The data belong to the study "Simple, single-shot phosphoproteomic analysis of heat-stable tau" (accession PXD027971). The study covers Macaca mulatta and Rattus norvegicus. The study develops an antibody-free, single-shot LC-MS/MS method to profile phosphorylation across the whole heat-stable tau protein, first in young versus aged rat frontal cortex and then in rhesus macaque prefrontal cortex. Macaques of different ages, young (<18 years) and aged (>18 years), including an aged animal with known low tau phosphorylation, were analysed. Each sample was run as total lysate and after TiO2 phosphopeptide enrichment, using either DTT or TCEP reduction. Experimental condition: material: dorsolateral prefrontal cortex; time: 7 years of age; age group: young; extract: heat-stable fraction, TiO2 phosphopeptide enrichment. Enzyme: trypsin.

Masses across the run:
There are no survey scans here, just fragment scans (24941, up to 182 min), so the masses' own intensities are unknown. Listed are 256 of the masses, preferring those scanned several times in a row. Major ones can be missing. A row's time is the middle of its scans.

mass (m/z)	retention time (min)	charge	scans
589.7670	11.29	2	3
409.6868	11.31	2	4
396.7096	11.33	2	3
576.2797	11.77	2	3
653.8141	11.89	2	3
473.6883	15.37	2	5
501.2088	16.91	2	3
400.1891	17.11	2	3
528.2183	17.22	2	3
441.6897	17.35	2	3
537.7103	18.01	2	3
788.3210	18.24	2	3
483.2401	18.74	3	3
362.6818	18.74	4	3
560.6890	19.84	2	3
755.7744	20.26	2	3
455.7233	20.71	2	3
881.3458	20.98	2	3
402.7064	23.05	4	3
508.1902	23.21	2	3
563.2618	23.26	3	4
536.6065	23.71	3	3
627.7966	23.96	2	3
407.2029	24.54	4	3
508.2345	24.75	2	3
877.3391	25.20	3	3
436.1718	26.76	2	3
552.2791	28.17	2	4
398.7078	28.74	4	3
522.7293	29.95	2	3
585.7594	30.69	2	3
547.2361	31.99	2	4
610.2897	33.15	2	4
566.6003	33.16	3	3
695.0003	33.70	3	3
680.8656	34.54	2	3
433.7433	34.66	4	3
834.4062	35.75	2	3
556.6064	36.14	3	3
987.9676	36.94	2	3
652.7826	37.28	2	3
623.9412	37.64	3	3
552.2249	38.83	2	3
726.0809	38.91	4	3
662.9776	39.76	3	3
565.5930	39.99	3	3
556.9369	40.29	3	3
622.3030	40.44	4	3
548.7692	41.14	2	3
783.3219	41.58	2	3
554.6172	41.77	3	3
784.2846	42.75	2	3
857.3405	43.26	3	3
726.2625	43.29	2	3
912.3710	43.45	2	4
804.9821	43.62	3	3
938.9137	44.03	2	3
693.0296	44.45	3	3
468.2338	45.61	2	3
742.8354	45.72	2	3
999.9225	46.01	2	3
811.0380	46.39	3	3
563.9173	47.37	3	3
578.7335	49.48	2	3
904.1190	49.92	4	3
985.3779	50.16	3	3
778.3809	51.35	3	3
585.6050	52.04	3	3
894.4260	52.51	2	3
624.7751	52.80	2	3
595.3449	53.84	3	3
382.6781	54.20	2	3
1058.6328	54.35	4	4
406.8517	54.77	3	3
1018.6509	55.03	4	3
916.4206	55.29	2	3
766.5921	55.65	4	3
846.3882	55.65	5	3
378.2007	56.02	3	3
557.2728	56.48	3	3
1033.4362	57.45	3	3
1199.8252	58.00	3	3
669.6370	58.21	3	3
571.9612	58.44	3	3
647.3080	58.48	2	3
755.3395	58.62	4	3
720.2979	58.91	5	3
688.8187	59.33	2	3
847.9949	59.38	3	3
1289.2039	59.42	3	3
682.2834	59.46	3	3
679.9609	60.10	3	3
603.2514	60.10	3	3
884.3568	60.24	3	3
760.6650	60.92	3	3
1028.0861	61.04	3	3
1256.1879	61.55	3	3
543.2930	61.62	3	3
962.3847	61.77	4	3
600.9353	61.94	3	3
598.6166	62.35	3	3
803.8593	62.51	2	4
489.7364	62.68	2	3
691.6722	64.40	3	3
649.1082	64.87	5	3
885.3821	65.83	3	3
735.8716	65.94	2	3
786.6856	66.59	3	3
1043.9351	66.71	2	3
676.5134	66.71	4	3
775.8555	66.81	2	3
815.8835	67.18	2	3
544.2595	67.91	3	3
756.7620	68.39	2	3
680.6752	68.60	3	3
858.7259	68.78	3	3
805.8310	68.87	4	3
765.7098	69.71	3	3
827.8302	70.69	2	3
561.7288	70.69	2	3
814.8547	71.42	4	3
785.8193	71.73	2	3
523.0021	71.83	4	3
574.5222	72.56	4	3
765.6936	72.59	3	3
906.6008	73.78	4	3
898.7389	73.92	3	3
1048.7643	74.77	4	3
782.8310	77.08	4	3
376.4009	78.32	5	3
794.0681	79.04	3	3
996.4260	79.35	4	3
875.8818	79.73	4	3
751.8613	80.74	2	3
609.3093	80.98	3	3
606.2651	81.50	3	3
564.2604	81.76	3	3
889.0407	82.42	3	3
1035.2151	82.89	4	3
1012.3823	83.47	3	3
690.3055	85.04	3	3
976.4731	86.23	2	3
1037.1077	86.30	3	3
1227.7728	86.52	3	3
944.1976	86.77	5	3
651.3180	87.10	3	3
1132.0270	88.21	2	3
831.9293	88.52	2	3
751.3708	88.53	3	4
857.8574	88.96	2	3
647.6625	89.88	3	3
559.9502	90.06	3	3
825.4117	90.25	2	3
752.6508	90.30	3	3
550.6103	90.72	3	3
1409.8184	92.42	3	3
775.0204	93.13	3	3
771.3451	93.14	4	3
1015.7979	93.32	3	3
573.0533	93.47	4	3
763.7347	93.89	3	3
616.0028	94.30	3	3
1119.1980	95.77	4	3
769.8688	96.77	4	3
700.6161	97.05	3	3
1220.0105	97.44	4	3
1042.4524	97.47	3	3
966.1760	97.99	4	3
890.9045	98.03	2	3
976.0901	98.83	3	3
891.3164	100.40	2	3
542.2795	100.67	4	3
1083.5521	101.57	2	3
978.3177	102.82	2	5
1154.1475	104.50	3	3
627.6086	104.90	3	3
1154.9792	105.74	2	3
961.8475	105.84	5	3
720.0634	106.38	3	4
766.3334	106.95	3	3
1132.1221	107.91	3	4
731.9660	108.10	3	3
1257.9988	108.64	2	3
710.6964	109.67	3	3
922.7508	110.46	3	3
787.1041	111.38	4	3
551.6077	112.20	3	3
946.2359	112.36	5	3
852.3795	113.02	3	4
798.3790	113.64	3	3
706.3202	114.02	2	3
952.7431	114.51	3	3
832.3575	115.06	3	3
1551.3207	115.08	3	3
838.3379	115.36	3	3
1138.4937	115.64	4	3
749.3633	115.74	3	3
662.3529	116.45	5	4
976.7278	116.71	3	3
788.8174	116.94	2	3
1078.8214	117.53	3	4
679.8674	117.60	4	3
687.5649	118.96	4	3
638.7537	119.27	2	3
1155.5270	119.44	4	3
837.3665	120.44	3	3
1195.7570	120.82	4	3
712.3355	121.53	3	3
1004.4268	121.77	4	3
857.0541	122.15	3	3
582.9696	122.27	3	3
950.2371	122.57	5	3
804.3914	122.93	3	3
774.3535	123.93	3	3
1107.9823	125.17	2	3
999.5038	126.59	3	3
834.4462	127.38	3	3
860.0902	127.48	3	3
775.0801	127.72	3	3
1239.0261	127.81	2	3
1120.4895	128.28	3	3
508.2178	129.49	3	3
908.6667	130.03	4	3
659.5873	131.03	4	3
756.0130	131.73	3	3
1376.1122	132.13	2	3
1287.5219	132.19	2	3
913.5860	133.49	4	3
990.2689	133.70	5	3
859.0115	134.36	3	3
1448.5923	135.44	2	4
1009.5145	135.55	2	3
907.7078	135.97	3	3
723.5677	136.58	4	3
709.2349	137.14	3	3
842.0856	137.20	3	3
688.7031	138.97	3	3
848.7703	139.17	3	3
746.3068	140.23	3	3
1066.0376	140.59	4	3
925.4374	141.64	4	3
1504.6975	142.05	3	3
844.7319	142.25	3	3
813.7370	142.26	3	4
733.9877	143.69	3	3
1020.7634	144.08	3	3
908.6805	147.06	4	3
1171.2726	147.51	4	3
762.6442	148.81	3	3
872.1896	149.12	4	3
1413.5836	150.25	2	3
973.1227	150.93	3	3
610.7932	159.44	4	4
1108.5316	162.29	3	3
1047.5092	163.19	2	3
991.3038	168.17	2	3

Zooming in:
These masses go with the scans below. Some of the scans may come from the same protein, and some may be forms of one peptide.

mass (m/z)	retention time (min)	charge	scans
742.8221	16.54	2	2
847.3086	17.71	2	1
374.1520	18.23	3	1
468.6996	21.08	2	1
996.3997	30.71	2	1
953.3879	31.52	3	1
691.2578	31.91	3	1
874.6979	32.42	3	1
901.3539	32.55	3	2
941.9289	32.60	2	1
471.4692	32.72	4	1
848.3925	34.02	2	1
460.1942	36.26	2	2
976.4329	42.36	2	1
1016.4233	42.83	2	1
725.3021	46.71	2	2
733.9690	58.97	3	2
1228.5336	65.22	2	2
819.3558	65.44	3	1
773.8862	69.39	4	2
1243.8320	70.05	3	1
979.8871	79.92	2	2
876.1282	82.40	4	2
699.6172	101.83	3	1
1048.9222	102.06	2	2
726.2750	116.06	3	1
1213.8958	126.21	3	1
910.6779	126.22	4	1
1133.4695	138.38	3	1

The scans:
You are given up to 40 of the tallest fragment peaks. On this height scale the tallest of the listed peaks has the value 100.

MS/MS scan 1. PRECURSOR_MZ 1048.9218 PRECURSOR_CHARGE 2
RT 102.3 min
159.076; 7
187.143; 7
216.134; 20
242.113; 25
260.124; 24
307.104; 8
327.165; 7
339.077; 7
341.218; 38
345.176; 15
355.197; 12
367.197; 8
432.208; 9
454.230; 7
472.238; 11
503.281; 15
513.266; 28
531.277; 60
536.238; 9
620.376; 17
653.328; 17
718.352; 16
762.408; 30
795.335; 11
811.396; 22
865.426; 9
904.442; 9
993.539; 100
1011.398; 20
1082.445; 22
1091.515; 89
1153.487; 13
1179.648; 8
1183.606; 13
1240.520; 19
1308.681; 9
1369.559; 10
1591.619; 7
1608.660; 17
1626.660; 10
Candidate: SATLSS(ph)TESAASEMQEEMK
Certainty: 0.45
Also possible: SATLS(ph)STESAASEMQEEMK - 0.40; SATLSST(ph)ESAASEMQEEMK - 0.10
Localization is not certain.
From: A kinase-anchoring proteins AKAP-5 and AKAP-12 calmodulin (CaM)-binding domain-containing protein (EGK_15252, G7MQ44)
Assignments (top candidate): b2 (159.08), b3-H2O (242.11), b3 (260.12), b4-H2O (355.20), y4 (536.24), y6 (795.34), y9 (1082.45), y10 (1153.49), y11 (1240.52), y12 (1369.56), y15-H3PO4 (1626.66)

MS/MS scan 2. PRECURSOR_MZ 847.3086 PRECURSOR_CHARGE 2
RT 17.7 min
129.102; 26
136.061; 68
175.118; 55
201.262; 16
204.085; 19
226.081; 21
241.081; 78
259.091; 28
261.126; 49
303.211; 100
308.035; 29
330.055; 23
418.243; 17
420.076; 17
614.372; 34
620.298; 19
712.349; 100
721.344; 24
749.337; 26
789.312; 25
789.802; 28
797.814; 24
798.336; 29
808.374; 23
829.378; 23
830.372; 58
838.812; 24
Candidate: EEEES(ph)DSSTSDDKR
Certainty: 0.65
Also possible: EEEESDS(ph)STSDDKR - 0.35
Localization is not certain.
From: Transcription termination factor 4, mitochondrial (MTERF4, A0A5F8AHW2)
Assignments (top candidate): y1 (175.12), b2-H2O (241.08), b2 (259.09), y2 (303.21), y3 (418.24), y5 (620.30), y6 (721.34), y7 (808.37)

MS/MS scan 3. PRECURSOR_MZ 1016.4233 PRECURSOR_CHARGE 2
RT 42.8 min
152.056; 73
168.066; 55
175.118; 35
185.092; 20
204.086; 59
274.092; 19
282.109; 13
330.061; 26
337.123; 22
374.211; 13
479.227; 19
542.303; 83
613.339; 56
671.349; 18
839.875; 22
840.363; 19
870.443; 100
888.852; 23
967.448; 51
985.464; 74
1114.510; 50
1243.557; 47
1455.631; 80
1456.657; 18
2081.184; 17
Candidate: SPAPGS(ph)PDEEDGAEAPAAGAR
Certainty: 0.99
From: Synemin (SYNM, F7C3M5)
Assignments: y1 (175.12), b2 (185.09), y4 (374.21), b6-H3PO4 (479.23), y6 (542.30), y7 (613.34), y18-H3PO4^2+ (839.88), y10 (870.44), y18^2+ (888.85), y11 (985.46), y12 (1114.51), y13 (1243.56), y15 (1455.63)

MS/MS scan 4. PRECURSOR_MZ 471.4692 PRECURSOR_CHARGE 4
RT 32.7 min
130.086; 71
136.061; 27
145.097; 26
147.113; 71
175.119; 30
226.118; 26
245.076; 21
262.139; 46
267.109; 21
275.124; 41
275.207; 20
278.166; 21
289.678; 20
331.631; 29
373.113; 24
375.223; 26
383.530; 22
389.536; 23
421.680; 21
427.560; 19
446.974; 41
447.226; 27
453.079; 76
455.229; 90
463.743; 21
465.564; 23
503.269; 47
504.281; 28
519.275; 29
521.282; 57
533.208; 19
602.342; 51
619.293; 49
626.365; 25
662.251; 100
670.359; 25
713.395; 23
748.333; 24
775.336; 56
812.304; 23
Candidate: VRRPS(ph)ESDKEDELDK
Certainty: 0.80
Also possible: VRRPSES(ph)DKEDELDK - 0.15
Localization is not certain.
From: A kinase-anchoring proteins AKAP-5 and AKAP-12 calmodulin (CaM)-binding domain-containing protein (EGK_15252, G7MQ44)
Assignments (top candidate): y1-NH3 (130.09), y1 (147.11), y2 (262.14), b5-H3PO4^2+ (289.68), y3 (375.22), parent-H3PO4^4+ (446.97), parent-H3PO4^4+ isotope (447.23), b8-H3PO4^2+ (455.23), b9-H3PO4^2+ (519.28), y5 (619.29), y6 (748.33)

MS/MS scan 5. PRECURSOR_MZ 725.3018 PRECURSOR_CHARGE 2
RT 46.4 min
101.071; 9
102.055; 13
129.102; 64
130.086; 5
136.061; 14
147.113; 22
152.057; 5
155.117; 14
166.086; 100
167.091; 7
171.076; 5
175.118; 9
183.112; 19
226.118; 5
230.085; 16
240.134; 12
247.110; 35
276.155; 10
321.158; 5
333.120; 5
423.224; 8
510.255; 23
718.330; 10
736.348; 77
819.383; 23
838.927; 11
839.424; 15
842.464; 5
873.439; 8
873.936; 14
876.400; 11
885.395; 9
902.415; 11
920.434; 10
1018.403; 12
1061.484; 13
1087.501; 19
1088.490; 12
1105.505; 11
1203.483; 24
Candidate: VM(ox)GQTT(ph)PESFEK
Certainty: 0.95
From: A kinase-anchoring proteins AKAP-5 and AKAP-12 calmodulin (CaM)-binding domain-containing protein (EGK_15252, G7MQ44)
Assignments: Q immonium (101.07), E immonium (102.06), y1-H2O (129.10), y1-NH3 (130.09), y1 (147.11), b2-CH4SO (183.11), b3-CH4SO (240.13), b2 (247.11), y2 (276.16), int(M(ox)GQ) (333.12), y3 (423.22), y4 (510.26), y6-H2O (718.33), y6 (736.35), y7-H3PO4 (819.38), y8-H3PO4 (920.43), y8 (1018.40), y10-H3PO4 (1105.51), y10 (1203.48)

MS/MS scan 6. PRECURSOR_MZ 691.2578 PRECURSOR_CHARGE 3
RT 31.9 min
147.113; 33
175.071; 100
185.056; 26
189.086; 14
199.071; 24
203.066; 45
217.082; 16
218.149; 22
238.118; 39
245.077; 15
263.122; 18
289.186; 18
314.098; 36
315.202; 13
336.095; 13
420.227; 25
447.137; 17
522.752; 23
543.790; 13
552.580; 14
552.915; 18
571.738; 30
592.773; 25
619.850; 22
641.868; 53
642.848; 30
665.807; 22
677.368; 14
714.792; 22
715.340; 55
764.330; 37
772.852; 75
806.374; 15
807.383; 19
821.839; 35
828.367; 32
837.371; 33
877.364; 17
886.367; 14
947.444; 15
Candidate: DSEDVS(ph)ERDS(ph)DKEMAAK
Certainty: 0.99
From: A kinase-anchoring proteins AKAP-5 and AKAP-12 calmodulin (CaM)-binding domain-containing protein (EGK_15252, G7MQ44)
Assignments: y1 (147.11), a2 (175.07), b2-H2O (185.06), int(SE-CO) (189.09), int(SE-H2O) (199.07), b2 (203.07), int(SE) (217.08), y2 (218.15), int(ED) (245.08), y3 (289.19), b3-H2O (314.10), y4 (420.23), b4 (447.14), y6 (677.37), y12-H3PO4^2+ (714.79), y13-H3PO4^2+ (764.33), y14-H3PO4^2+ (821.84), y15-H3PO4^2+ (886.37)

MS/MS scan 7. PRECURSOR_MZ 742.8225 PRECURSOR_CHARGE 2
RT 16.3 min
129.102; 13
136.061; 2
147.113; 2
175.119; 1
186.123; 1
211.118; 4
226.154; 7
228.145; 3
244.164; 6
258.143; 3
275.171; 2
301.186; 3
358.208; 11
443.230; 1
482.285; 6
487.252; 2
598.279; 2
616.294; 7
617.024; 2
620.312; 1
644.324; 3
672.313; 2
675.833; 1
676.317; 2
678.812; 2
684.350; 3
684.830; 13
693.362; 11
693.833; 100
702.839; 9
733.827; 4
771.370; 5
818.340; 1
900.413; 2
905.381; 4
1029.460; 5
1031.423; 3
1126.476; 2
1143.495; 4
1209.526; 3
Candidate: ARKGS(ph)SSDEEGGPK
Certainty: 0.98
From: A kinase-anchoring proteins AKAP-5 and AKAP-12 calmodulin (CaM)-binding domain-containing protein (EGK_15252, G7MQ44)
Assignments: y1-H2O (129.10), y1 (147.11), int(KG) (186.12), b2-NH3 (211.12), y2-H2O (226.15), b2 (228.15), y2 (244.16), y3 (301.19), y4 (358.21), b5-H3PO4 (482.29), y5 (487.25), y6-H2O (598.28), y6 (616.29), parent-H3PO4^2+ (693.83), b8-H3PO4 (771.37), b9-H3PO4 (900.41), y9 (905.38), b10-H3PO4 (1029.46), y11-H3PO4 (1031.42), b12-H3PO4 (1143.50)

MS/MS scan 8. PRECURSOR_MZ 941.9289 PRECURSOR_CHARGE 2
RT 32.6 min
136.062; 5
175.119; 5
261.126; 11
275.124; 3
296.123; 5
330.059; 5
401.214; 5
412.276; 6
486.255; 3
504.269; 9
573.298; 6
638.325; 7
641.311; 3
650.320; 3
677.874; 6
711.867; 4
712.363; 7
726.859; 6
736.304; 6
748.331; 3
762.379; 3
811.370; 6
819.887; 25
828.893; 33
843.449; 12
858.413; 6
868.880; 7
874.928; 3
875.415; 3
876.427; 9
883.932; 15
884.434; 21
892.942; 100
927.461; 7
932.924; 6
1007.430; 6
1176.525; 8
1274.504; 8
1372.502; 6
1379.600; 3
Candidate: VRRPS(ph)ESDKEDELDK
Certainty: 0.45
Also possible: VRRPSES(ph)DKEDELDK - 0.45
Localization is not certain.
From: A kinase-anchoring proteins AKAP-5 and AKAP-12 calmodulin (CaM)-binding domain-containing protein (EGK_15252, G7MQ44)
Assignments (top candidate): b3 (412.28), y4-H2O (486.26), y4 (504.27), b11-H3PO4^2+ (641.31), y12^2+ (736.30), y6 (748.33), b13-H3PO4^2+ (762.38), b13^2+ (811.37), b14-H3PO4^2+ (819.89), y7-H2O (858.41), b14^2+ (868.88), y7 (876.43), parent-H3PO4^2+ (892.94), parent-H2O^2+ (932.92), b8 (1007.43), b11 (1379.60)

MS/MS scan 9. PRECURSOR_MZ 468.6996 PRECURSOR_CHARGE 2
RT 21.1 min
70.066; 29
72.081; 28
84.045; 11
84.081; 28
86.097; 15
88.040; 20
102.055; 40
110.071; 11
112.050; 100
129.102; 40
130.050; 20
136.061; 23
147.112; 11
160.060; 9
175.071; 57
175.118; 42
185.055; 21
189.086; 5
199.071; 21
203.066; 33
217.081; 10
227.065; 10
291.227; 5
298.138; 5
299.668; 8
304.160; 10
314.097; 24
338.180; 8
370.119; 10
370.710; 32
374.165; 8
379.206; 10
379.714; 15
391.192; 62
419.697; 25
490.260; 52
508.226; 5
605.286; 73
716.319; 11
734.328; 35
Candidate: DSEDVSER
Certainty: 0.99
From: A kinase-anchoring proteins AKAP-5 and AKAP-12 calmodulin (CaM)-binding domain-containing protein (EGK_15252, G7MQ44)
Assignments: V immonium (72.08), E-H2O immonium (84.05), a1 (88.04), E immonium (102.06), a2 (175.07), y1 (175.12), b2-H2O (185.06), int(SE-CO) (189.09), int(SE-H2O) (199.07), b2 (203.07), int(SE) (217.08), y2 (304.16), b3-H2O (314.10), y3-NH3 (374.17), y3 (391.19), y4 (490.26), y5 (605.29), y6-H2O (716.32), y6 (734.33)

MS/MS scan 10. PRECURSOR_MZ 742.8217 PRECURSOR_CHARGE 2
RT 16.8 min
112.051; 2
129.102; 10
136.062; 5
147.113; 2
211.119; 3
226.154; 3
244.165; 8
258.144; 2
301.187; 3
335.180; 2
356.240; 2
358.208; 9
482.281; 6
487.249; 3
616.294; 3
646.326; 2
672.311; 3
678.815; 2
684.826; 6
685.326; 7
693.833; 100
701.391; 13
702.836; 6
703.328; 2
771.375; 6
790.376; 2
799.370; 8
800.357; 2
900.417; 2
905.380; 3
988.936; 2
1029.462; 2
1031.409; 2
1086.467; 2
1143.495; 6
Same precursor as scan 7. The peaks in common include scan 7's y1, y2, y3, y4, y5, y6 and y9.
Candidate: ARKGS(ph)SSDEEGGPK
Certainty: 0.95
From: A kinase-anchoring proteins AKAP-5 and AKAP-12 calmodulin (CaM)-binding domain-containing protein (EGK_15252, G7MQ44)
Assignments: y1-H2O (129.10), y1 (147.11), b2-NH3 (211.12), y2-H2O (226.15), y2 (244.17), y3 (301.19), b3 (356.24), y4 (358.21), b5-H3PO4 (482.28), y5 (487.25), y6 (616.29), parent-H3PO4^2+ (693.83), b8-H3PO4 (771.38), b9-H3PO4 (900.42), y9 (905.38), b10-H3PO4 (1029.46), b12-H3PO4 (1143.50)

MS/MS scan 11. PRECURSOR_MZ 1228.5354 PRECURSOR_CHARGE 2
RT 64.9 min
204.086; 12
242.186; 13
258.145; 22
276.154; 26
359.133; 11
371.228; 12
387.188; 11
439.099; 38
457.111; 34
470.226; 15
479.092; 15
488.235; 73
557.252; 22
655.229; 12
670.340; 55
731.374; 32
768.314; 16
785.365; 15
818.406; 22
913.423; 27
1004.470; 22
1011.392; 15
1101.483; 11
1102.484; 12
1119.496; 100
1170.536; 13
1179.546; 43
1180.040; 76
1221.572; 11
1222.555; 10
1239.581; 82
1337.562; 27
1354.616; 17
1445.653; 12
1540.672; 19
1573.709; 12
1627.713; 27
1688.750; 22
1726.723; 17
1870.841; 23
Candidate: LKETC(cam)VSGEDPTQGADLS(ph)PDEK
Certainty: 0.99
From: A kinase-anchoring proteins AKAP-5 and AKAP-12 calmodulin (CaM)-binding domain-containing protein (EGK_15252, G7MQ44)
Assignments: b2 (242.19), y2-H2O (258.15), y2 (276.15), b3 (371.23), y4-H2O (470.23), y4 (488.24), y5-H3PO4 (557.25), y5 (655.23), y6-H3PO4 (670.34), b6 (731.37), y6 (768.31), y7-H3PO4 (785.37), b7 (818.41), y9-H3PO4 (913.42), b9 (1004.47), y9 (1011.39), b10-H2O (1101.48), b10-H2O isotope (1102.48), b10 (1119.50), parent-H3PO4^2+ (1179.55), parent-H3PO4^2+ isotope (1180.04), y12-H3PO4 (1239.58), y12 (1337.56), y13-H3PO4 (1354.62), b13 (1445.65), y15-H3PO4 (1540.67), b15 (1573.71), y16-H3PO4 (1627.71), b16 (1688.75), b18-H3PO4 (1870.84)

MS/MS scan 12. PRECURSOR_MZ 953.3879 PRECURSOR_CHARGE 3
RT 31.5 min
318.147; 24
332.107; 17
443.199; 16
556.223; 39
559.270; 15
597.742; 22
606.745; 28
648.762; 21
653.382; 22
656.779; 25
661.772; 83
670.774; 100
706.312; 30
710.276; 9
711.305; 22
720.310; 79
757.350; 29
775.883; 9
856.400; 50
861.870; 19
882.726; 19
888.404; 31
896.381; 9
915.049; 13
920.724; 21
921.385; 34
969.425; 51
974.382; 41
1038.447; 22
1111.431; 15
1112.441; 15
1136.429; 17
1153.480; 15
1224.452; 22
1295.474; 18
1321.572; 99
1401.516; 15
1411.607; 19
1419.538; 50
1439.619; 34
Candidate: RGGGDEESGEHTQVPADS(ph)PDSHEEQK
Certainty: 0.90
From: A kinase-anchoring proteins AKAP-5 and AKAP-12 calmodulin (CaM)-binding domain-containing protein (EGK_15252, G7MQ44)
Assignments: b5 (443.20), b11^2+ (556.22), b12-H2O^2+ (597.74), b12^2+ (606.75), b13-H2O^2+ (661.77), b13^2+ (670.77), y12^2+ (710.28), b14-H2O^2+ (711.31), b14^2+ (720.31), y6 (757.35), b17^2+ (861.87), b18-H3PO4^2+ (896.38), parent-H3PO4^3+ (920.72), y8 (969.43), b10 (974.38), y9-H3PO4 (1038.45), b11 (1111.43), b11 isotope (1112.44), y9 (1136.43), y10-H3PO4 (1153.48), y12-H3PO4 (1321.57), y12-H2O (1401.52), y12 (1419.54), b14 (1439.62)

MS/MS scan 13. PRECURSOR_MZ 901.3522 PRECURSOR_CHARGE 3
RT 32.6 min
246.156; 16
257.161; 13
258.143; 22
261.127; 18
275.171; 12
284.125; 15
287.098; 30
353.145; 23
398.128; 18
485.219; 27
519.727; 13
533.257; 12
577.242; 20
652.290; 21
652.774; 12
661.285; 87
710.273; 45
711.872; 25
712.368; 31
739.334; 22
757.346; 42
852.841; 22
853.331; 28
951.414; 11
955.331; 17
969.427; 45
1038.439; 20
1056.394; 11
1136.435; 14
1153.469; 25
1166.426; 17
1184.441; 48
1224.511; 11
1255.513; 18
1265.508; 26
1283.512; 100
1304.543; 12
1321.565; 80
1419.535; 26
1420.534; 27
Relative to scan 12, this peptide measures about 156.11 Da lighter. Recurring here: scan 12's y6, y8, y9, y12 and y12^2+. Shifted by that mass: scan 12's b5 to 287.10 (b4 here), b11 to 955.33 (b10 here), b14 to 1283.51 (b13 here).
Candidate: GGGDEESGEHTQVPADS(ph)PDSHEEQK
Certainty: 0.99
From: A kinase-anchoring proteins AKAP-5 and AKAP-12 calmodulin (CaM)-binding domain-containing protein (EGK_15252, G7MQ44)
Assignments: y2-H2O (257.16), y2-NH3 (258.14), y2 (275.17), int(PAD) (284.13), b4 (287.10), b5-H2O (398.13), y8^2+ (485.22), y9-H3PO4^2+ (519.73), y4 (533.26), y10-H3PO4^2+ (577.24), y12-H3PO4^2+ (661.29), y12^2+ (710.27), y6-H2O (739.33), y6 (757.35), y8-H2O (951.41), b10 (955.33), y8 (969.43), y9-H3PO4 (1038.44), b11 (1056.39), y9 (1136.44), y10-H3PO4 (1153.47), b12-H2O (1166.43), b12 (1184.44), y11-H3PO4 (1224.51), a13 (1255.51), b13-H2O (1265.51), b13 (1283.51), y12-H3PO4 (1321.57), y12 (1419.54), y12 isotope (1420.53)

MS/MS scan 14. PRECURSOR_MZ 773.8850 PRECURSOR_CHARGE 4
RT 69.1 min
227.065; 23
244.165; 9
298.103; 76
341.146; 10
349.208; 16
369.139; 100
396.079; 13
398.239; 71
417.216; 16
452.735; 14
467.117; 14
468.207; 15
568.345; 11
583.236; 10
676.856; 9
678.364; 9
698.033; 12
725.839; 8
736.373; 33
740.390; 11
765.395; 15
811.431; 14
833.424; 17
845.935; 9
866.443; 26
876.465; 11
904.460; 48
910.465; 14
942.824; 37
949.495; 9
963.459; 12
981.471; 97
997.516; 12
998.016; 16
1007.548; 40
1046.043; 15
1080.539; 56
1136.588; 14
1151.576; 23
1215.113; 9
Candidate: APPGRPEAQPPPLS(ph)SEHKEPVAGDAVPGPK
Certainty: 0.45
Also possible: APPGRPEAQPPPLSS(ph)EHKEPVAGDAVPGPK - 0.40
Localization is not certain.
From: VGF nerve growth factor inducible (VGF, F6QHR1)
Assignments (top candidate): y2 (244.17), y4 (398.24), b9^2+ (452.74), y6 (568.35), y8 (740.39), y9 (811.43), a9 (876.47), b9 (904.46), y20-H3PO4^2+ (997.52), y20-H3PO4^2+ isotope (998.02), y11 (1007.55), y21-H3PO4^2+ (1046.04), y12 (1136.59)

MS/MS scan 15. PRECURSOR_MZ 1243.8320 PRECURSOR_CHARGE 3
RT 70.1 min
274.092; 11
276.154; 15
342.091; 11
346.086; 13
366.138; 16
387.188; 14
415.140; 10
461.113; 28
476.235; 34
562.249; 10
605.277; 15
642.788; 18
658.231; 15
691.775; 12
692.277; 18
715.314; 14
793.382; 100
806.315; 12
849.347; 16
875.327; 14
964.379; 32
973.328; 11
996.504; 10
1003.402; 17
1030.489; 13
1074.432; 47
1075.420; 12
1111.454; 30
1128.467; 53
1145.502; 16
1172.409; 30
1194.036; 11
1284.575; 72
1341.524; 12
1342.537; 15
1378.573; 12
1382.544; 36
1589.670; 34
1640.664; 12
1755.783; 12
Candidate: TSSSSSDSSTNLHSPNPSDDGADTPLAQS(ph)DEEEER
Certainty: 0.90
From: Dysbindin domain containing 2 (DBNDD2, F7FE40)
Assignments: y4 (562.25), y11-H3PO4^2+ (642.79), y11^2+ (691.78), y11^2+ isotope (692.28), y6 (806.32), y7-H3PO4 (875.33), y7 (973.33), y8-H3PO4 (1003.40), y9-H3PO4 (1074.43), y9 (1172.41), y11-H3PO4 (1284.58), b14 (1378.57), y11 (1382.54), b16 (1589.67), y30^2+ (1640.66)

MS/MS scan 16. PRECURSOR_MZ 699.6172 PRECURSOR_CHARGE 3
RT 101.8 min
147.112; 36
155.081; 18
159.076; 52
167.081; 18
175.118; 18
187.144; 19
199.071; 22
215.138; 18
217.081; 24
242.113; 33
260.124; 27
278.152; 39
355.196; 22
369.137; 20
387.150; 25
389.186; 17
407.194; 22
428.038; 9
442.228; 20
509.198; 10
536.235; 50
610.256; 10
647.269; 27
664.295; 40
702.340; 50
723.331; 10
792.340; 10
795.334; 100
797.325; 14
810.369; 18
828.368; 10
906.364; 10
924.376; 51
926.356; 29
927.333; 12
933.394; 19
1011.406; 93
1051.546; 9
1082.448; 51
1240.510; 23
Candidate: SATLS(ph)STESAASEMQEEMK
Certainty: 0.45
Also possible: SATLSS(ph)TESAASEMQEEMK - 0.30; SATLSST(ph)ESAASEMQEEMK - 0.15
Localization is not certain.
From: A kinase-anchoring proteins AKAP-5 and AKAP-12 calmodulin (CaM)-binding domain-containing protein (EGK_15252, G7MQ44)
Assignments (top candidate): y1 (147.11), b2 (159.08), int(TL-CO) (187.14), int(ES-H2O) (199.07), int(TL) (215.14), int(ES) (217.08), b3-H2O (242.11), b3 (260.12), y2 (278.15), b4-H2O (355.20), int(QEE-H2O) (369.14), int(QEE) (387.15), y3-H2O (389.19), y3 (407.19), b5-H3PO4 (442.23), y4 (536.24), y5-NH3 (647.27), y5 (664.30), y6 (795.33), y7-H2O (906.36), y7 (924.38), y8 (1011.41), y9 (1082.45), y11 (1240.51)

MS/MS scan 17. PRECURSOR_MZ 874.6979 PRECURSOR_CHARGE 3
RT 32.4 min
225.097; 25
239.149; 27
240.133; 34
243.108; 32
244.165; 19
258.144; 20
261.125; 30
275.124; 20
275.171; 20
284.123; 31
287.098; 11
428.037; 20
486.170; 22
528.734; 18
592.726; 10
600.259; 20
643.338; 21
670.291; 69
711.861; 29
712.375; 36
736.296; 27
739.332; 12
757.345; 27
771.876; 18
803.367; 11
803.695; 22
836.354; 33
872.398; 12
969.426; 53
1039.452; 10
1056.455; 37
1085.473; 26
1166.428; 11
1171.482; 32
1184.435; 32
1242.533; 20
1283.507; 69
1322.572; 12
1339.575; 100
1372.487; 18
Relative to scan 13, the neutral mass is about 79.96 Da lighter. The peaks in common include scan 13's b4, b12, b13, y2, y6 and y8. Shifted by that mass, divided by the ion's charge: that scan's y9 to 1056.46, y12 to 1339.58, y12^2+ to 670.29.
Candidate: GGGDEESGEHTQVPADSPDSHEEQK
Certainty: 0.90
From: A kinase-anchoring proteins AKAP-5 and AKAP-12 calmodulin (CaM)-binding domain-containing protein (EGK_15252, G7MQ44)
Assignments: int(SH) (225.10), y2-NH3 (258.14), y2 (275.17), int(PAD) (284.12), b4 (287.10), y9^2+ (528.73), b12^2+ (592.73), y12^2+ (670.29), y6-H2O (739.33), y6 (757.35), y8 (969.43), y19^2+ (1039.45), y9 (1056.46), b12-H2O (1166.43), y10 (1171.48), b12 (1184.44), y11 (1242.53), b13 (1283.51), y12 (1339.58)

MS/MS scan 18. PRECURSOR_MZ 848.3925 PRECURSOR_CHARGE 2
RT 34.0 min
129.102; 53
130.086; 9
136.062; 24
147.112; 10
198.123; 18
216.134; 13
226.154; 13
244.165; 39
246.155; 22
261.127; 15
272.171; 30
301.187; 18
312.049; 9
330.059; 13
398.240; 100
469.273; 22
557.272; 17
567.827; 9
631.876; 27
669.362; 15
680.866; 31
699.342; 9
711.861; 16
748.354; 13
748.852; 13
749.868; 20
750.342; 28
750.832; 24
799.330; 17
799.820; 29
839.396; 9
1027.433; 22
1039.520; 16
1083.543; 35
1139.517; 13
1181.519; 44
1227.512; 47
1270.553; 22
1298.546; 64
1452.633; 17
Candidate: AEAERPEEDAEAPGPK
Certainty: 0.99
From: A kinase-anchoring proteins AKAP-5 and AKAP-12 calmodulin (CaM)-binding domain-containing protein (EGK_15252, G7MQ44)
Assignments: y1-H2O (129.10), y1-NH3 (130.09), y1 (147.11), y2-H2O (226.15), y2 (244.17), y3 (301.19), y4 (398.24), y5 (469.27), b5 (557.27), y7 (669.36), y14^2+ (748.35), y14^2+ isotope (748.85), parent-H2O^2+ (839.40), b9 (1027.43), y11 (1139.52), b11 (1227.51), a12 (1270.55), b12 (1298.55), b14 (1452.63)

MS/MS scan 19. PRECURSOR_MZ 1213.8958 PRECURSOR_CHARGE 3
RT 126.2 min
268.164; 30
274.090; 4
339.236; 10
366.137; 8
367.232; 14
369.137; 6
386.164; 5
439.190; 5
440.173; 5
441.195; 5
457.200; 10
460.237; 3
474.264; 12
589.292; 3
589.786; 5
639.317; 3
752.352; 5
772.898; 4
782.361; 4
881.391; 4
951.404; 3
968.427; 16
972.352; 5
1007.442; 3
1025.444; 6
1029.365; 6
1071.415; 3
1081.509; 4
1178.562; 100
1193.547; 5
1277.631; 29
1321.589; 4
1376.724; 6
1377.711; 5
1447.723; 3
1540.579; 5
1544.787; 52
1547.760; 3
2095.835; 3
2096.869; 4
Candidate: QEQAPVEDAGPAGANEDDSDVPAVVPLSEYDAVER
Certainty: 0.99
From: A kinase-anchoring proteins AKAP-5 and AKAP-12 calmodulin (CaM)-binding domain-containing protein (EGK_15252, G7MQ44)
Assignments: int(APV) (268.16), int(VPAV) (367.23), b3-NH3 (369.14), b3 (386.16), b4-H2O (439.19), b4-NH3 (440.17), y7^2+ (441.20), b4 (457.20), y4 (474.26), y5 (589.29), y10^2+ (589.79), y11^2+ (639.32), y6 (752.35), y14^2+ (772.90), b7 (782.36), y7 (881.39), b9-NH3 (951.40), b9 (968.43), b10-H2O (1007.44), b10 (1025.44), y9 (1081.51), y10 (1178.56), b12 (1193.55), y11 (1277.63), b14 (1321.59), y13 (1447.72), y14 (1544.79), b21 (2095.84)

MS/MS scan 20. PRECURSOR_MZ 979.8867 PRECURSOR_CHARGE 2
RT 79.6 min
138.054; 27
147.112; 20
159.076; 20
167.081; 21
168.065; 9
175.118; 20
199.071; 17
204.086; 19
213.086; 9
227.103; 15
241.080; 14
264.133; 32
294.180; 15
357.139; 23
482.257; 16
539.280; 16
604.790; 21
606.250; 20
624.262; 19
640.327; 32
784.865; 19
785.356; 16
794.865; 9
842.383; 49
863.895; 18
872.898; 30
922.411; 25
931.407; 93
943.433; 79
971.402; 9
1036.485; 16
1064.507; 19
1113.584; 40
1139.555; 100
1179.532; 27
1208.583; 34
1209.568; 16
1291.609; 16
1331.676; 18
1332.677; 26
Candidate: SAES(ph)PTS(ph)PVTSDTGSTFK
Certainty: 0.98
From: A kinase-anchoring proteins AKAP-5 and AKAP-12 calmodulin (CaM)-binding domain-containing protein (EGK_15252, G7MQ44)
Assignments: y1 (147.11), b2 (159.08), y2 (294.18), b4-H3PO4 (357.14), y4 (482.26), y5 (539.28), y12-H3PO4^2+ (604.79), y6 (640.33), y8 (842.38), y9 (943.43), y11 (1139.56), y12-H3PO4 (1208.58)

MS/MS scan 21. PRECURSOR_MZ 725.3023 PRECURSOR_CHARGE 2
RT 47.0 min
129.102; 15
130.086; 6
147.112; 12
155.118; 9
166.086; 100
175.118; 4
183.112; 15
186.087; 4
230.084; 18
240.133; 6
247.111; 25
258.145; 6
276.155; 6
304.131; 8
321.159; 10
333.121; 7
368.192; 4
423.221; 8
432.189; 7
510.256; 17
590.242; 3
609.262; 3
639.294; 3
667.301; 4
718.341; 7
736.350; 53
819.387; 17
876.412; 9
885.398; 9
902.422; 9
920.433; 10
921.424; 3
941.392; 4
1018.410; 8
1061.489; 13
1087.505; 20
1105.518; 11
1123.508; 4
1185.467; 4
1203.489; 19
The same precursor as scan 5. The peaks in common include scan 5's b2, y1, y2, y3, y4, y6, y8 and y10.
Candidate: VM(ox)GQTT(ph)PESFEK
Certainty: 0.90
Also possible: VM(ox)GQT(ph)TPESFEK - 0.05
Localization is not certain.
From: A kinase-anchoring proteins AKAP-5 and AKAP-12 calmodulin (CaM)-binding domain-containing protein (EGK_15252, G7MQ44)
Assignments (top candidate): y1-H2O (129.10), y1-NH3 (130.09), y1 (147.11), b2-CH4SO (183.11), int(GQ) (186.09), b3-CH4SO (240.13), b2 (247.11), y2-H2O (258.15), y2 (276.16), b3 (304.13), int(M(ox)GQ) (333.12), b4-CH4SO (368.19), y3 (423.22), b4 (432.19), y4 (510.26), int(PESFE) (590.24), y5 (639.29), y6-H2O (718.34), y6 (736.35), y7-H3PO4 (819.39), y8-H3PO4 (920.43), y8 (1018.41), y10-H3PO4 (1105.52), y10-H2O (1185.47), y10 (1203.49)

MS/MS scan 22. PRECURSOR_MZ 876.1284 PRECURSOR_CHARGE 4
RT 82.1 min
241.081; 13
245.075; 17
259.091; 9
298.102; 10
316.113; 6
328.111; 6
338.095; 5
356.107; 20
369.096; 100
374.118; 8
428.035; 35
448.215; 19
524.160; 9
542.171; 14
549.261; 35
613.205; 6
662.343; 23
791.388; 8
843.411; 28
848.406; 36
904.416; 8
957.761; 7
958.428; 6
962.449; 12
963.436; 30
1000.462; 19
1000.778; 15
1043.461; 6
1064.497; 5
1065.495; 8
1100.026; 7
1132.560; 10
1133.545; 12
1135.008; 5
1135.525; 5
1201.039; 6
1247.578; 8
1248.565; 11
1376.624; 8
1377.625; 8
Candidate: GHC(cam)ES(ph)PASHQPSALENNTKQDVAWT(ph)HAGRR
Certainty: 0.45
Also possible: GHC(cam)ESPAS(ph)HQPSALENNTKQDVAWT(ph)HAGRR - 0.05
Localization is not certain.
From: RCG35555 (rCG_35555, A6HD27, Rattus norvegicus), if the peptide is right
Assignments (top candidate): y7 (963.44), y18-NH3^2+ (1065.50), y9 (1133.55), y10 (1248.57), y11 (1376.62), y24^2+ (1377.63)

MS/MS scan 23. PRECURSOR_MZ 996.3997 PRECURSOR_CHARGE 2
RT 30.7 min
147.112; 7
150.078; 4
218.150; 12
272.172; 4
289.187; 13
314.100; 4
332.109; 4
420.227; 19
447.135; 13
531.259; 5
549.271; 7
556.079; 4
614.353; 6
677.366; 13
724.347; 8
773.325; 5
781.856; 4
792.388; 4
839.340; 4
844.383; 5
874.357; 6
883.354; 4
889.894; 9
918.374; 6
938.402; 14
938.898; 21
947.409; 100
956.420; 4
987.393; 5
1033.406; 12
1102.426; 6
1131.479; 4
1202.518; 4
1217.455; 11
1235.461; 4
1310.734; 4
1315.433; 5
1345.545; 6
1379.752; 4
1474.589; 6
Compared with scan 6, the neutral mass is about 79.97 Da lighter. Shared peaks include that scan's b4, y1, y2, y3, y4 and y6.
Candidate: DSEDVSERDS(ph)DKEMAAK
Certainty: 0.95
From: A kinase-anchoring proteins AKAP-5 and AKAP-12 calmodulin (CaM)-binding domain-containing protein (EGK_15252, G7MQ44)
Assignments: y1 (147.11), y2 (218.15), y3 (289.19), b3-H2O (314.10), b3 (332.11), y4 (420.23), b4 (447.14), y5-H2O (531.26), y5 (549.27), y6 (677.37), y13-H3PO4^2+ (724.35), y13^2+ (773.33), y14-H3PO4^2+ (781.86), y7 (792.39), b16-H3PO4^2+ (874.36), y16-H3PO4^2+ (889.89), b8 (918.37), parent-H3PO4^2+ (947.41), parent-H2O^2+ (987.39), b9 (1033.41), b10-H3PO4 (1102.43), b11-H3PO4 (1217.46), b11 (1315.43), b12-H3PO4 (1345.55), b13-H3PO4 (1474.59)

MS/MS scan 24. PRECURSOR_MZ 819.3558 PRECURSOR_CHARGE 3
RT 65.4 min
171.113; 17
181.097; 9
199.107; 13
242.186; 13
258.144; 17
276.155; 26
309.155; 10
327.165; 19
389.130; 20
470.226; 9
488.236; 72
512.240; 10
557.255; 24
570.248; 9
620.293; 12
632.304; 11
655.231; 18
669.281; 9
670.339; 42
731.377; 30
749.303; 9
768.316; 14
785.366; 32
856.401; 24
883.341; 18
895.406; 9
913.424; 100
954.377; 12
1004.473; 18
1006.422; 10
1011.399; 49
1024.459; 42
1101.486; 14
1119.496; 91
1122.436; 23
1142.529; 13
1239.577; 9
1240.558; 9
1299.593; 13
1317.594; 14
The same neutral mass as scan 11, at another charge and at about the same time. The peaks in common include scan 11's b6, b9, b10, y2, y4, y5, y6 and y9.
Candidate: LKETC(cam)VSGEDPTQGADLS(ph)PDEK
Certainty: 0.99
From: A kinase-anchoring proteins AKAP-5 and AKAP-12 calmodulin (CaM)-binding domain-containing protein (EGK_15252, G7MQ44)
Assignments: int(PT-CO) (171.11), int(PT-H2O) (181.10), int(PT) (199.11), b2 (242.19), y2-H2O (258.14), y2 (276.16), int(PTQ-H2O) (309.16), int(PTQ) (327.17), int(SGED) (389.13), y4-H2O (470.23), y4 (488.24), y5-H3PO4 (557.26), int(PTQGAD) (570.25), y12-H3PO4^2+ (620.29), b5 (632.30), y5 (655.23), y12^2+ (669.28), y6-H3PO4 (670.34), b6 (731.38), y6 (768.32), y7-H3PO4 (785.37), y8-H3PO4 (856.40), y7 (883.34), y9-H3PO4 (913.42), y8 (954.38), b9 (1004.47), y9 (1011.40), b10-H2O (1101.49), b10 (1119.50), y10-NH3 (1122.44), y11-H3PO4 (1142.53), y12-H3PO4 (1239.58), b12-H2O (1299.59), b12 (1317.59)

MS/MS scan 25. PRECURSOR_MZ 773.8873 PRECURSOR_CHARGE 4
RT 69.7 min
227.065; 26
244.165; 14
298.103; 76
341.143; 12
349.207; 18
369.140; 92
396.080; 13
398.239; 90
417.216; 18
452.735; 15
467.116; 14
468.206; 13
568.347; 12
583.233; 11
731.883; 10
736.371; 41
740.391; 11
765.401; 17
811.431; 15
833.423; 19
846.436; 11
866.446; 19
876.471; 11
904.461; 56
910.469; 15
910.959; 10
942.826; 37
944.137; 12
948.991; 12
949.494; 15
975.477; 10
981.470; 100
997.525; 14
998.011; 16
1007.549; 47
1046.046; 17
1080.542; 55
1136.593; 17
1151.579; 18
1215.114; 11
Candidate: APPGRPEAQPPPLS(ph)SEHKEPVAGDAVPGPK
Certainty: 0.45
Also possible: APPGRPEAQPPPLSS(ph)EHKEPVAGDAVPGPK - 0.40
Localization is not certain.
From: VGF nerve growth factor inducible (VGF, F6QHR1)
Assignments (top candidate): y2 (244.17), y4 (398.24), b9^2+ (452.74), y6 (568.35), y8 (740.39), y9 (811.43), a9 (876.47), b9 (904.46), y19-H3PO4^2+ (948.99), y19-H3PO4^2+ isotope (949.49), y28^3+ (975.48), y20-H3PO4^2+ (997.53), y11 (1007.55), y21-H3PO4^2+ (1046.05), y12 (1136.59)

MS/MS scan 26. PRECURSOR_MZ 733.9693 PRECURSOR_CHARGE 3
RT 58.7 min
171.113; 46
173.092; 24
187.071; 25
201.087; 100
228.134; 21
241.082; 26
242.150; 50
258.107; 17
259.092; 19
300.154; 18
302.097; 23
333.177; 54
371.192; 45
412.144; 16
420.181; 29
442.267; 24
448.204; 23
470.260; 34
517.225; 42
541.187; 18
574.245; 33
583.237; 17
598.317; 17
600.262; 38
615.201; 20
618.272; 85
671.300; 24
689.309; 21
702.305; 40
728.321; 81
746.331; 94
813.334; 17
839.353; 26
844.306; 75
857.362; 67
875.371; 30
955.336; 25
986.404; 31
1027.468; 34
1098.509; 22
Candidate: GLAEVQQDGEAEEGATS(ph)DGEK
Certainty: 0.99
From: A kinase-anchoring proteins AKAP-5 and AKAP-12 calmodulin (CaM)-binding domain-containing protein (EGK_15252, G7MQ44)
Assignments: b2 (171.11), int(AT) (173.09), int(GE) (187.07), int(AE) (201.09), int(VQ) (228.13), int(EE-H2O) (241.08), b3 (242.15), int(GEA) (258.11), int(EE) (259.09), int(AEV) (300.15), int(DGE) (302.10), y3 (333.18), b4 (371.19), a5 (442.27), y4 (448.20), b5 (470.26), y5-H3PO4 (517.23), b6 (598.32), y5 (615.20), y6-H3PO4 (618.27), y7-H3PO4 (689.31), y8-H3PO4 (746.33), y8 (844.31), y9-H3PO4 (875.37), y9-H2O (955.34), b10 (1027.47), b11 (1098.51)

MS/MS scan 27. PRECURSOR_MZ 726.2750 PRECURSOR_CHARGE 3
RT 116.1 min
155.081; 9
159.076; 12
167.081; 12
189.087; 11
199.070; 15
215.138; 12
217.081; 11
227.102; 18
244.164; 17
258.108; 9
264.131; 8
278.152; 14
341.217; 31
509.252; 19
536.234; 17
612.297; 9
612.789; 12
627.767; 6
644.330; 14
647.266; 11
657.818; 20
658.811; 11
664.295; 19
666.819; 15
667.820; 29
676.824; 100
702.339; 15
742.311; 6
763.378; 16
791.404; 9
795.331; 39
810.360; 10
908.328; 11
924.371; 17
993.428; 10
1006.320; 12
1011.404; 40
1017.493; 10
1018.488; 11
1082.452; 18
Candidate: SATLS(ph)S(ph)TESAASEMQEEMK
Certainty: 0.20
Also possible: SATLS(ph)STES(ph)AASEMQEEMK - 0.10; SAT(ph)LS(ph)STESAASEMQEEMK - 0.10; SAT(ph)LSS(ph)TESAASEMQEEMK - 0.10
Localization is not certain.
From: A kinase-anchoring proteins AKAP-5 and AKAP-12 calmodulin (CaM)-binding domain-containing protein (EGK_15252, G7MQ44), if the peptide is right
Assignments (top candidate): b2 (159.08), y2 (278.15), y4 (536.23), y5-NH3 (647.27), y5 (664.30), y6 (795.33), y7 (924.37), b9-H2O (1006.32), y8 (1011.40), y9 (1082.45)

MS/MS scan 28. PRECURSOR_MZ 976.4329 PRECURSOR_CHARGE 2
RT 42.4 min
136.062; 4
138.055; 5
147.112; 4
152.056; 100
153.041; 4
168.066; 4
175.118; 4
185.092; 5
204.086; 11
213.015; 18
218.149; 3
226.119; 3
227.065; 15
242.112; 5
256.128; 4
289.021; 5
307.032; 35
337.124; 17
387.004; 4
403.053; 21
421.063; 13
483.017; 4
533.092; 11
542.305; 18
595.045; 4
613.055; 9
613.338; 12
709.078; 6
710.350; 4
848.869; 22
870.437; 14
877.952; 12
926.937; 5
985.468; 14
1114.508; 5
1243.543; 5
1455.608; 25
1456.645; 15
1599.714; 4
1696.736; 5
Relative to scan 3, the neutral mass is about 79.98 Da lighter. The peaks in common include scan 3's b2, y1, y6, y7, y10, y11, y12 and y13. Shifted by that mass, divided by the ion's charge: that scan's y18^2+ to 848.87.
Candidate: SPAPGSPDEEDGAEAPAAGAR
Certainty: 0.99
From: Synemin (SYNM, F7C3M5)
Assignments: y1 (175.12), b2 (185.09), int(APG) (226.12), int(PGS) (242.11), b3 (256.13), y6 (542.31), y7 (613.34), y18^2+ (848.87), y10 (870.44), y11 (985.47), y12 (1114.51), y13 (1243.54), y18 (1696.74)

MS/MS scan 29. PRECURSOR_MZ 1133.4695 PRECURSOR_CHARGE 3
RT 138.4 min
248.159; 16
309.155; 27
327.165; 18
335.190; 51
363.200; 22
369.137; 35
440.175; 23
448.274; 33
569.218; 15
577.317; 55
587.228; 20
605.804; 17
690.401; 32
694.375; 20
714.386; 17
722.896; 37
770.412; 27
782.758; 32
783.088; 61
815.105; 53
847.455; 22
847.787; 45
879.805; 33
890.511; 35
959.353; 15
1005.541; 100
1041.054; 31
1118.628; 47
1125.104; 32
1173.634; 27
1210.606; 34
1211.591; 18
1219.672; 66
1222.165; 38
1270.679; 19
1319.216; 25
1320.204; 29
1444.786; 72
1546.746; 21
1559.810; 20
Candidate: EAEGAEEGGEEDDDEEM(ox)DPQTIDSLIELSTK selected as M+1
Certainty: 0.90
From: VGF nerve growth factor inducible (VGF, F6QHR1)
Assignments: y2 (248.16), int(PQT-H2O) (309.16), int(PQT) (327.17), y3 (335.19), b4-H2O (369.14), b5-H2O (440.18), y4 (448.27), b6-H2O (569.22), y5 (577.32), b6 (587.23), y6 (690.40), y13-NH3^2+ (714.39), y13^2+ (722.90), y8 (890.51), b10 (959.35), y9 (1005.54), y10 (1118.63), y11 (1219.67), y13 (1444.79), y14 (1559.81)

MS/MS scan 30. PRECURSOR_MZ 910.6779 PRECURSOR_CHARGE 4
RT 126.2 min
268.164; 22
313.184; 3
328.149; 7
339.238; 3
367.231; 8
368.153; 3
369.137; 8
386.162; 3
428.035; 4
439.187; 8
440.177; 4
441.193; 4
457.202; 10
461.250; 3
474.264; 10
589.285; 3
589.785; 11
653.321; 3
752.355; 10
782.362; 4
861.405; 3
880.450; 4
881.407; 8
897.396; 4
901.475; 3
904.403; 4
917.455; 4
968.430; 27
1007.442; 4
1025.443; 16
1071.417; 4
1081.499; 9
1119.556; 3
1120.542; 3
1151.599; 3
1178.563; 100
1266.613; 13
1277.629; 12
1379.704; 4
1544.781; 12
Same neutral mass as scan 19, at another charge and at about the same time. Recurring here: that scan's y6, y7, y7^2+, y9, y10, y10^2+, y11 and y14.
Candidate: QEQAPVEDAGPAGANEDDSDVPAVVPLSEYDAVER
Certainty: 0.90
From: A kinase-anchoring proteins AKAP-5 and AKAP-12 calmodulin (CaM)-binding domain-containing protein (EGK_15252, G7MQ44)
Assignments: int(APV) (268.16), int(VPAV) (367.23), b3-H2O (368.15), b3-NH3 (369.14), b3 (386.16), b4-H2O (439.19), b4-NH3 (440.18), y7^2+ (441.19), b4 (457.20), y4 (474.26), y5 (589.29), y10^2+ (589.79), b6 (653.32), y6 (752.36), b7 (782.36), y7 (881.41), b8 (897.40), b9 (968.43), b10-H2O (1007.44), b10 (1025.44), y9 (1081.50), y10 (1178.56), y11 (1277.63), y14 (1544.78)

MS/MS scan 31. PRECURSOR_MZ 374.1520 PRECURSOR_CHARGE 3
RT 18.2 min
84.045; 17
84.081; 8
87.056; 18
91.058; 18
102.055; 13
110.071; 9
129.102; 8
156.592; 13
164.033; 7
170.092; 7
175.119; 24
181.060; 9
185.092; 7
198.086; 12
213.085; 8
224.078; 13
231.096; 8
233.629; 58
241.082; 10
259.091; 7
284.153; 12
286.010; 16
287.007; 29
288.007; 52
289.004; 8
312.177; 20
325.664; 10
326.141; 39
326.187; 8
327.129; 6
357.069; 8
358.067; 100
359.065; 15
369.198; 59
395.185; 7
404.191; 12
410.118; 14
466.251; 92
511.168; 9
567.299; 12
Candidate: S(ph)QEETPGHR
Certainty: 0.99
From: VGF nerve growth factor inducible (VGF, F6QHR1)
Assignments: E-H2O immonium (84.05), E immonium (102.06), H immonium (110.07), y2^2+ (156.59), y1 (175.12), b2-H3PO4 (198.09), int(ET-H2O) (213.09), int(ET) (231.10), y4^2+ (233.63), int(EE-H2O) (241.08), int(EE) (259.09), y5^2+ (284.15), y2 (312.18), b3-H3PO4 (327.13), y3 (369.20), y7-H2O^2+ (404.19), y4 (466.25), y5 (567.30)

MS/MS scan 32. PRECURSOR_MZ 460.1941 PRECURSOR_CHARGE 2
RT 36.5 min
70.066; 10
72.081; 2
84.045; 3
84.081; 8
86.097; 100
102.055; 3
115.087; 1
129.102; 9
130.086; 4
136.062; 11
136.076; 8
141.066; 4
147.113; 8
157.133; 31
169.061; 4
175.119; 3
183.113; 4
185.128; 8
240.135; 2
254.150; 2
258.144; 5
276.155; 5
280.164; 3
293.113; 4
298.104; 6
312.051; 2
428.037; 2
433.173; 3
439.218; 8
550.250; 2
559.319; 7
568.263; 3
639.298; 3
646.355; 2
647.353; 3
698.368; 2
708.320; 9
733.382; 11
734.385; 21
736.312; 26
Candidate: LS(ph)AEYEK
Certainty: 0.99
From: A kinase-anchoring proteins AKAP-5 and AKAP-12 calmodulin (CaM)-binding domain-containing protein (EGK_15252, G7MQ44)
Assignments: E-H2O immonium (84.05), K-NH3 immonium (84.08), L/I immonium (86.10), E immonium (102.06), y1-H2O (129.10), y1-NH3 (130.09), Y immonium (136.08), y1 (147.11), b2-H3PO4 (183.11), b3-H3PO4 (254.15), y2-H2O (258.14), y2 (276.16), int(EY) (293.11), y3 (439.22), y4-H2O (550.25), y4 (568.26), y5 (639.30), y6-H3PO4 (708.32)

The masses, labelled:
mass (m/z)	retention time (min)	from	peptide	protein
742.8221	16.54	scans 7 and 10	ARKGS(ph)SSDEEGGPK	A kinase-anchoring proteins AKAP-5 and AKAP-12 calmodulin (CaM)-binding domain-containing protein (G7MQ44)
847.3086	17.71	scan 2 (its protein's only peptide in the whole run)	EEEES(ph)DSSTSDDKR (site uncertain)	MTERF4 (rests on one peptide)
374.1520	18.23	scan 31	S(ph)QEETPGHR	VGF
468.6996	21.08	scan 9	DSEDVSER	A kinase-anchoring proteins AKAP-5 and AKAP-12 calmodulin (CaM)-binding domain-containing protein (G7MQ44)
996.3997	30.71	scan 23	DSEDVSERDS(ph)DKEMAAK	A kinase-anchoring proteins AKAP-5 and AKAP-12 calmodulin (CaM)-binding domain-containing protein (G7MQ44)
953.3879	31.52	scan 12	RGGGDEESGEHTQVPADS(ph)PDSHEEQK	A kinase-anchoring proteins AKAP-5 and AKAP-12 calmodulin (CaM)-binding domain-containing protein (G7MQ44)
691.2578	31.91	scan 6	DSEDVS(ph)ERDS(ph)DKEMAAK	A kinase-anchoring proteins AKAP-5 and AKAP-12 calmodulin (CaM)-binding domain-containing protein (G7MQ44)
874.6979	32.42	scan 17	GGGDEESGEHTQVPADSPDSHEEQK	A kinase-anchoring proteins AKAP-5 and AKAP-12 calmodulin (CaM)-binding domain-containing protein (G7MQ44)
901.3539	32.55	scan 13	GGGDEESGEHTQVPADS(ph)PDSHEEQK	A kinase-anchoring proteins AKAP-5 and AKAP-12 calmodulin (CaM)-binding domain-containing protein (G7MQ44)
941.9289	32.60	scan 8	VRRPS(ph)ESDKEDELDK (site uncertain)	A kinase-anchoring proteins AKAP-5 and AKAP-12 calmodulin (CaM)-binding domain-containing protein (G7MQ44)
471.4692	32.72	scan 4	VRRPS(ph)ESDKEDELDK (site uncertain)	A kinase-anchoring proteins AKAP-5 and AKAP-12 calmodulin (CaM)-binding domain-containing protein (G7MQ44)
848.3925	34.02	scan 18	AEAERPEEDAEAPGPK	A kinase-anchoring proteins AKAP-5 and AKAP-12 calmodulin (CaM)-binding domain-containing protein (G7MQ44)
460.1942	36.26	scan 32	LS(ph)AEYEK	A kinase-anchoring proteins AKAP-5 and AKAP-12 calmodulin (CaM)-binding domain-containing protein (G7MQ44)
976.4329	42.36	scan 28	SPAPGSPDEEDGAEAPAAGAR	SYNM
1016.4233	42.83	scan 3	SPAPGS(ph)PDEEDGAEAPAAGAR	SYNM
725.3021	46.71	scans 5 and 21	VM(ox)GQTT(ph)PESFEK	A kinase-anchoring proteins AKAP-5 and AKAP-12 calmodulin (CaM)-binding domain-containing protein (G7MQ44)
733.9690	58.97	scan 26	GLAEVQQDGEAEEGATS(ph)DGEK	A kinase-anchoring proteins AKAP-5 and AKAP-12 calmodulin (CaM)-binding domain-containing protein (G7MQ44)
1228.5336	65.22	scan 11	LKETC(cam)VSGEDPTQGADLS(ph)PDEK	A kinase-anchoring proteins AKAP-5 and AKAP-12 calmodulin (CaM)-binding domain-containing protein (G7MQ44)
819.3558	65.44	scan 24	LKETC(cam)VSGEDPTQGADLS(ph)PDEK	A kinase-anchoring proteins AKAP-5 and AKAP-12 calmodulin (CaM)-binding domain-containing protein (G7MQ44)
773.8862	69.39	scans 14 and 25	APPGRPEAQPPPLS(ph)SEHKEPVAGDAVPGPK (site uncertain)	VGF
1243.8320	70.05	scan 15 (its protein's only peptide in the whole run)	TSSSSSDSSTNLHSPNPSDDGADTPLAQS(ph)DEEEER	DBNDD2 (rests on one peptide)
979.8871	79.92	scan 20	SAES(ph)PTS(ph)PVTSDTGSTFK	A kinase-anchoring proteins AKAP-5 and AKAP-12 calmodulin (CaM)-binding domain-containing protein (G7MQ44)
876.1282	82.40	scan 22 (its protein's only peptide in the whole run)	GHC(cam)ES(ph)PASHQPSALENNTKQDVAWT(ph)HAGRR (only a guess)	RCG35555 (A6HD27), if the peptide is right (rests on one peptide)
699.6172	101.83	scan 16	SATLS(ph)STESAASEMQEEMK (site uncertain)	A kinase-anchoring proteins AKAP-5 and AKAP-12 calmodulin (CaM)-binding domain-containing protein (G7MQ44)
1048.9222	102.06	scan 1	SATLSS(ph)TESAASEMQEEMK (site uncertain)	A kinase-anchoring proteins AKAP-5 and AKAP-12 calmodulin (CaM)-binding domain-containing protein (G7MQ44)
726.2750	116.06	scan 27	SATLS(ph)S(ph)TESAASEMQEEMK (only a guess)	A kinase-anchoring proteins AKAP-5 and AKAP-12 calmodulin (CaM)-binding domain-containing protein (G7MQ44), if the peptide is right
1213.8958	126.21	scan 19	QEQAPVEDAGPAGANEDDSDVPAVVPLSEYDAVER	A kinase-anchoring proteins AKAP-5 and AKAP-12 calmodulin (CaM)-binding domain-containing protein (G7MQ44)
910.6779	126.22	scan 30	QEQAPVEDAGPAGANEDDSDVPAVVPLSEYDAVER	A kinase-anchoring proteins AKAP-5 and AKAP-12 calmodulin (CaM)-binding domain-containing protein (G7MQ44)
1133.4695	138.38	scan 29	EAEGAEEGGEEDDDEEM(ox)DPQTIDSLIELSTK selected as M+1	VGF

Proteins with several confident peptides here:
- Scans 1, 4, 5, 6, 7, 8, 9, 10, 11, 12, 13, 16, 17, 18, 19, 20, 21, 23, 24, 26, 30 and 32: 14 peptides of A kinase-anchoring proteins AKAP-5 and AKAP-12 calmodulin (CaM)-binding domain-containing protein (EGK_15252, G7MQ44). These scans cover residues 57-73, 227-244, 317-323, 412-433, 483-508, 528-548, 569-583, 586-604, 638-651, 769-803, 1018-1033 and 1057-1068 of its 1729 residues. Scan 27 may belong here too.
- Scans 14, 25, 29 and 31: 3 peptides of VGF nerve growth factor inducible (VGF, F6QHR1). These scans cover residues 23-52, 420-428 and 431-461 of its 615 residues.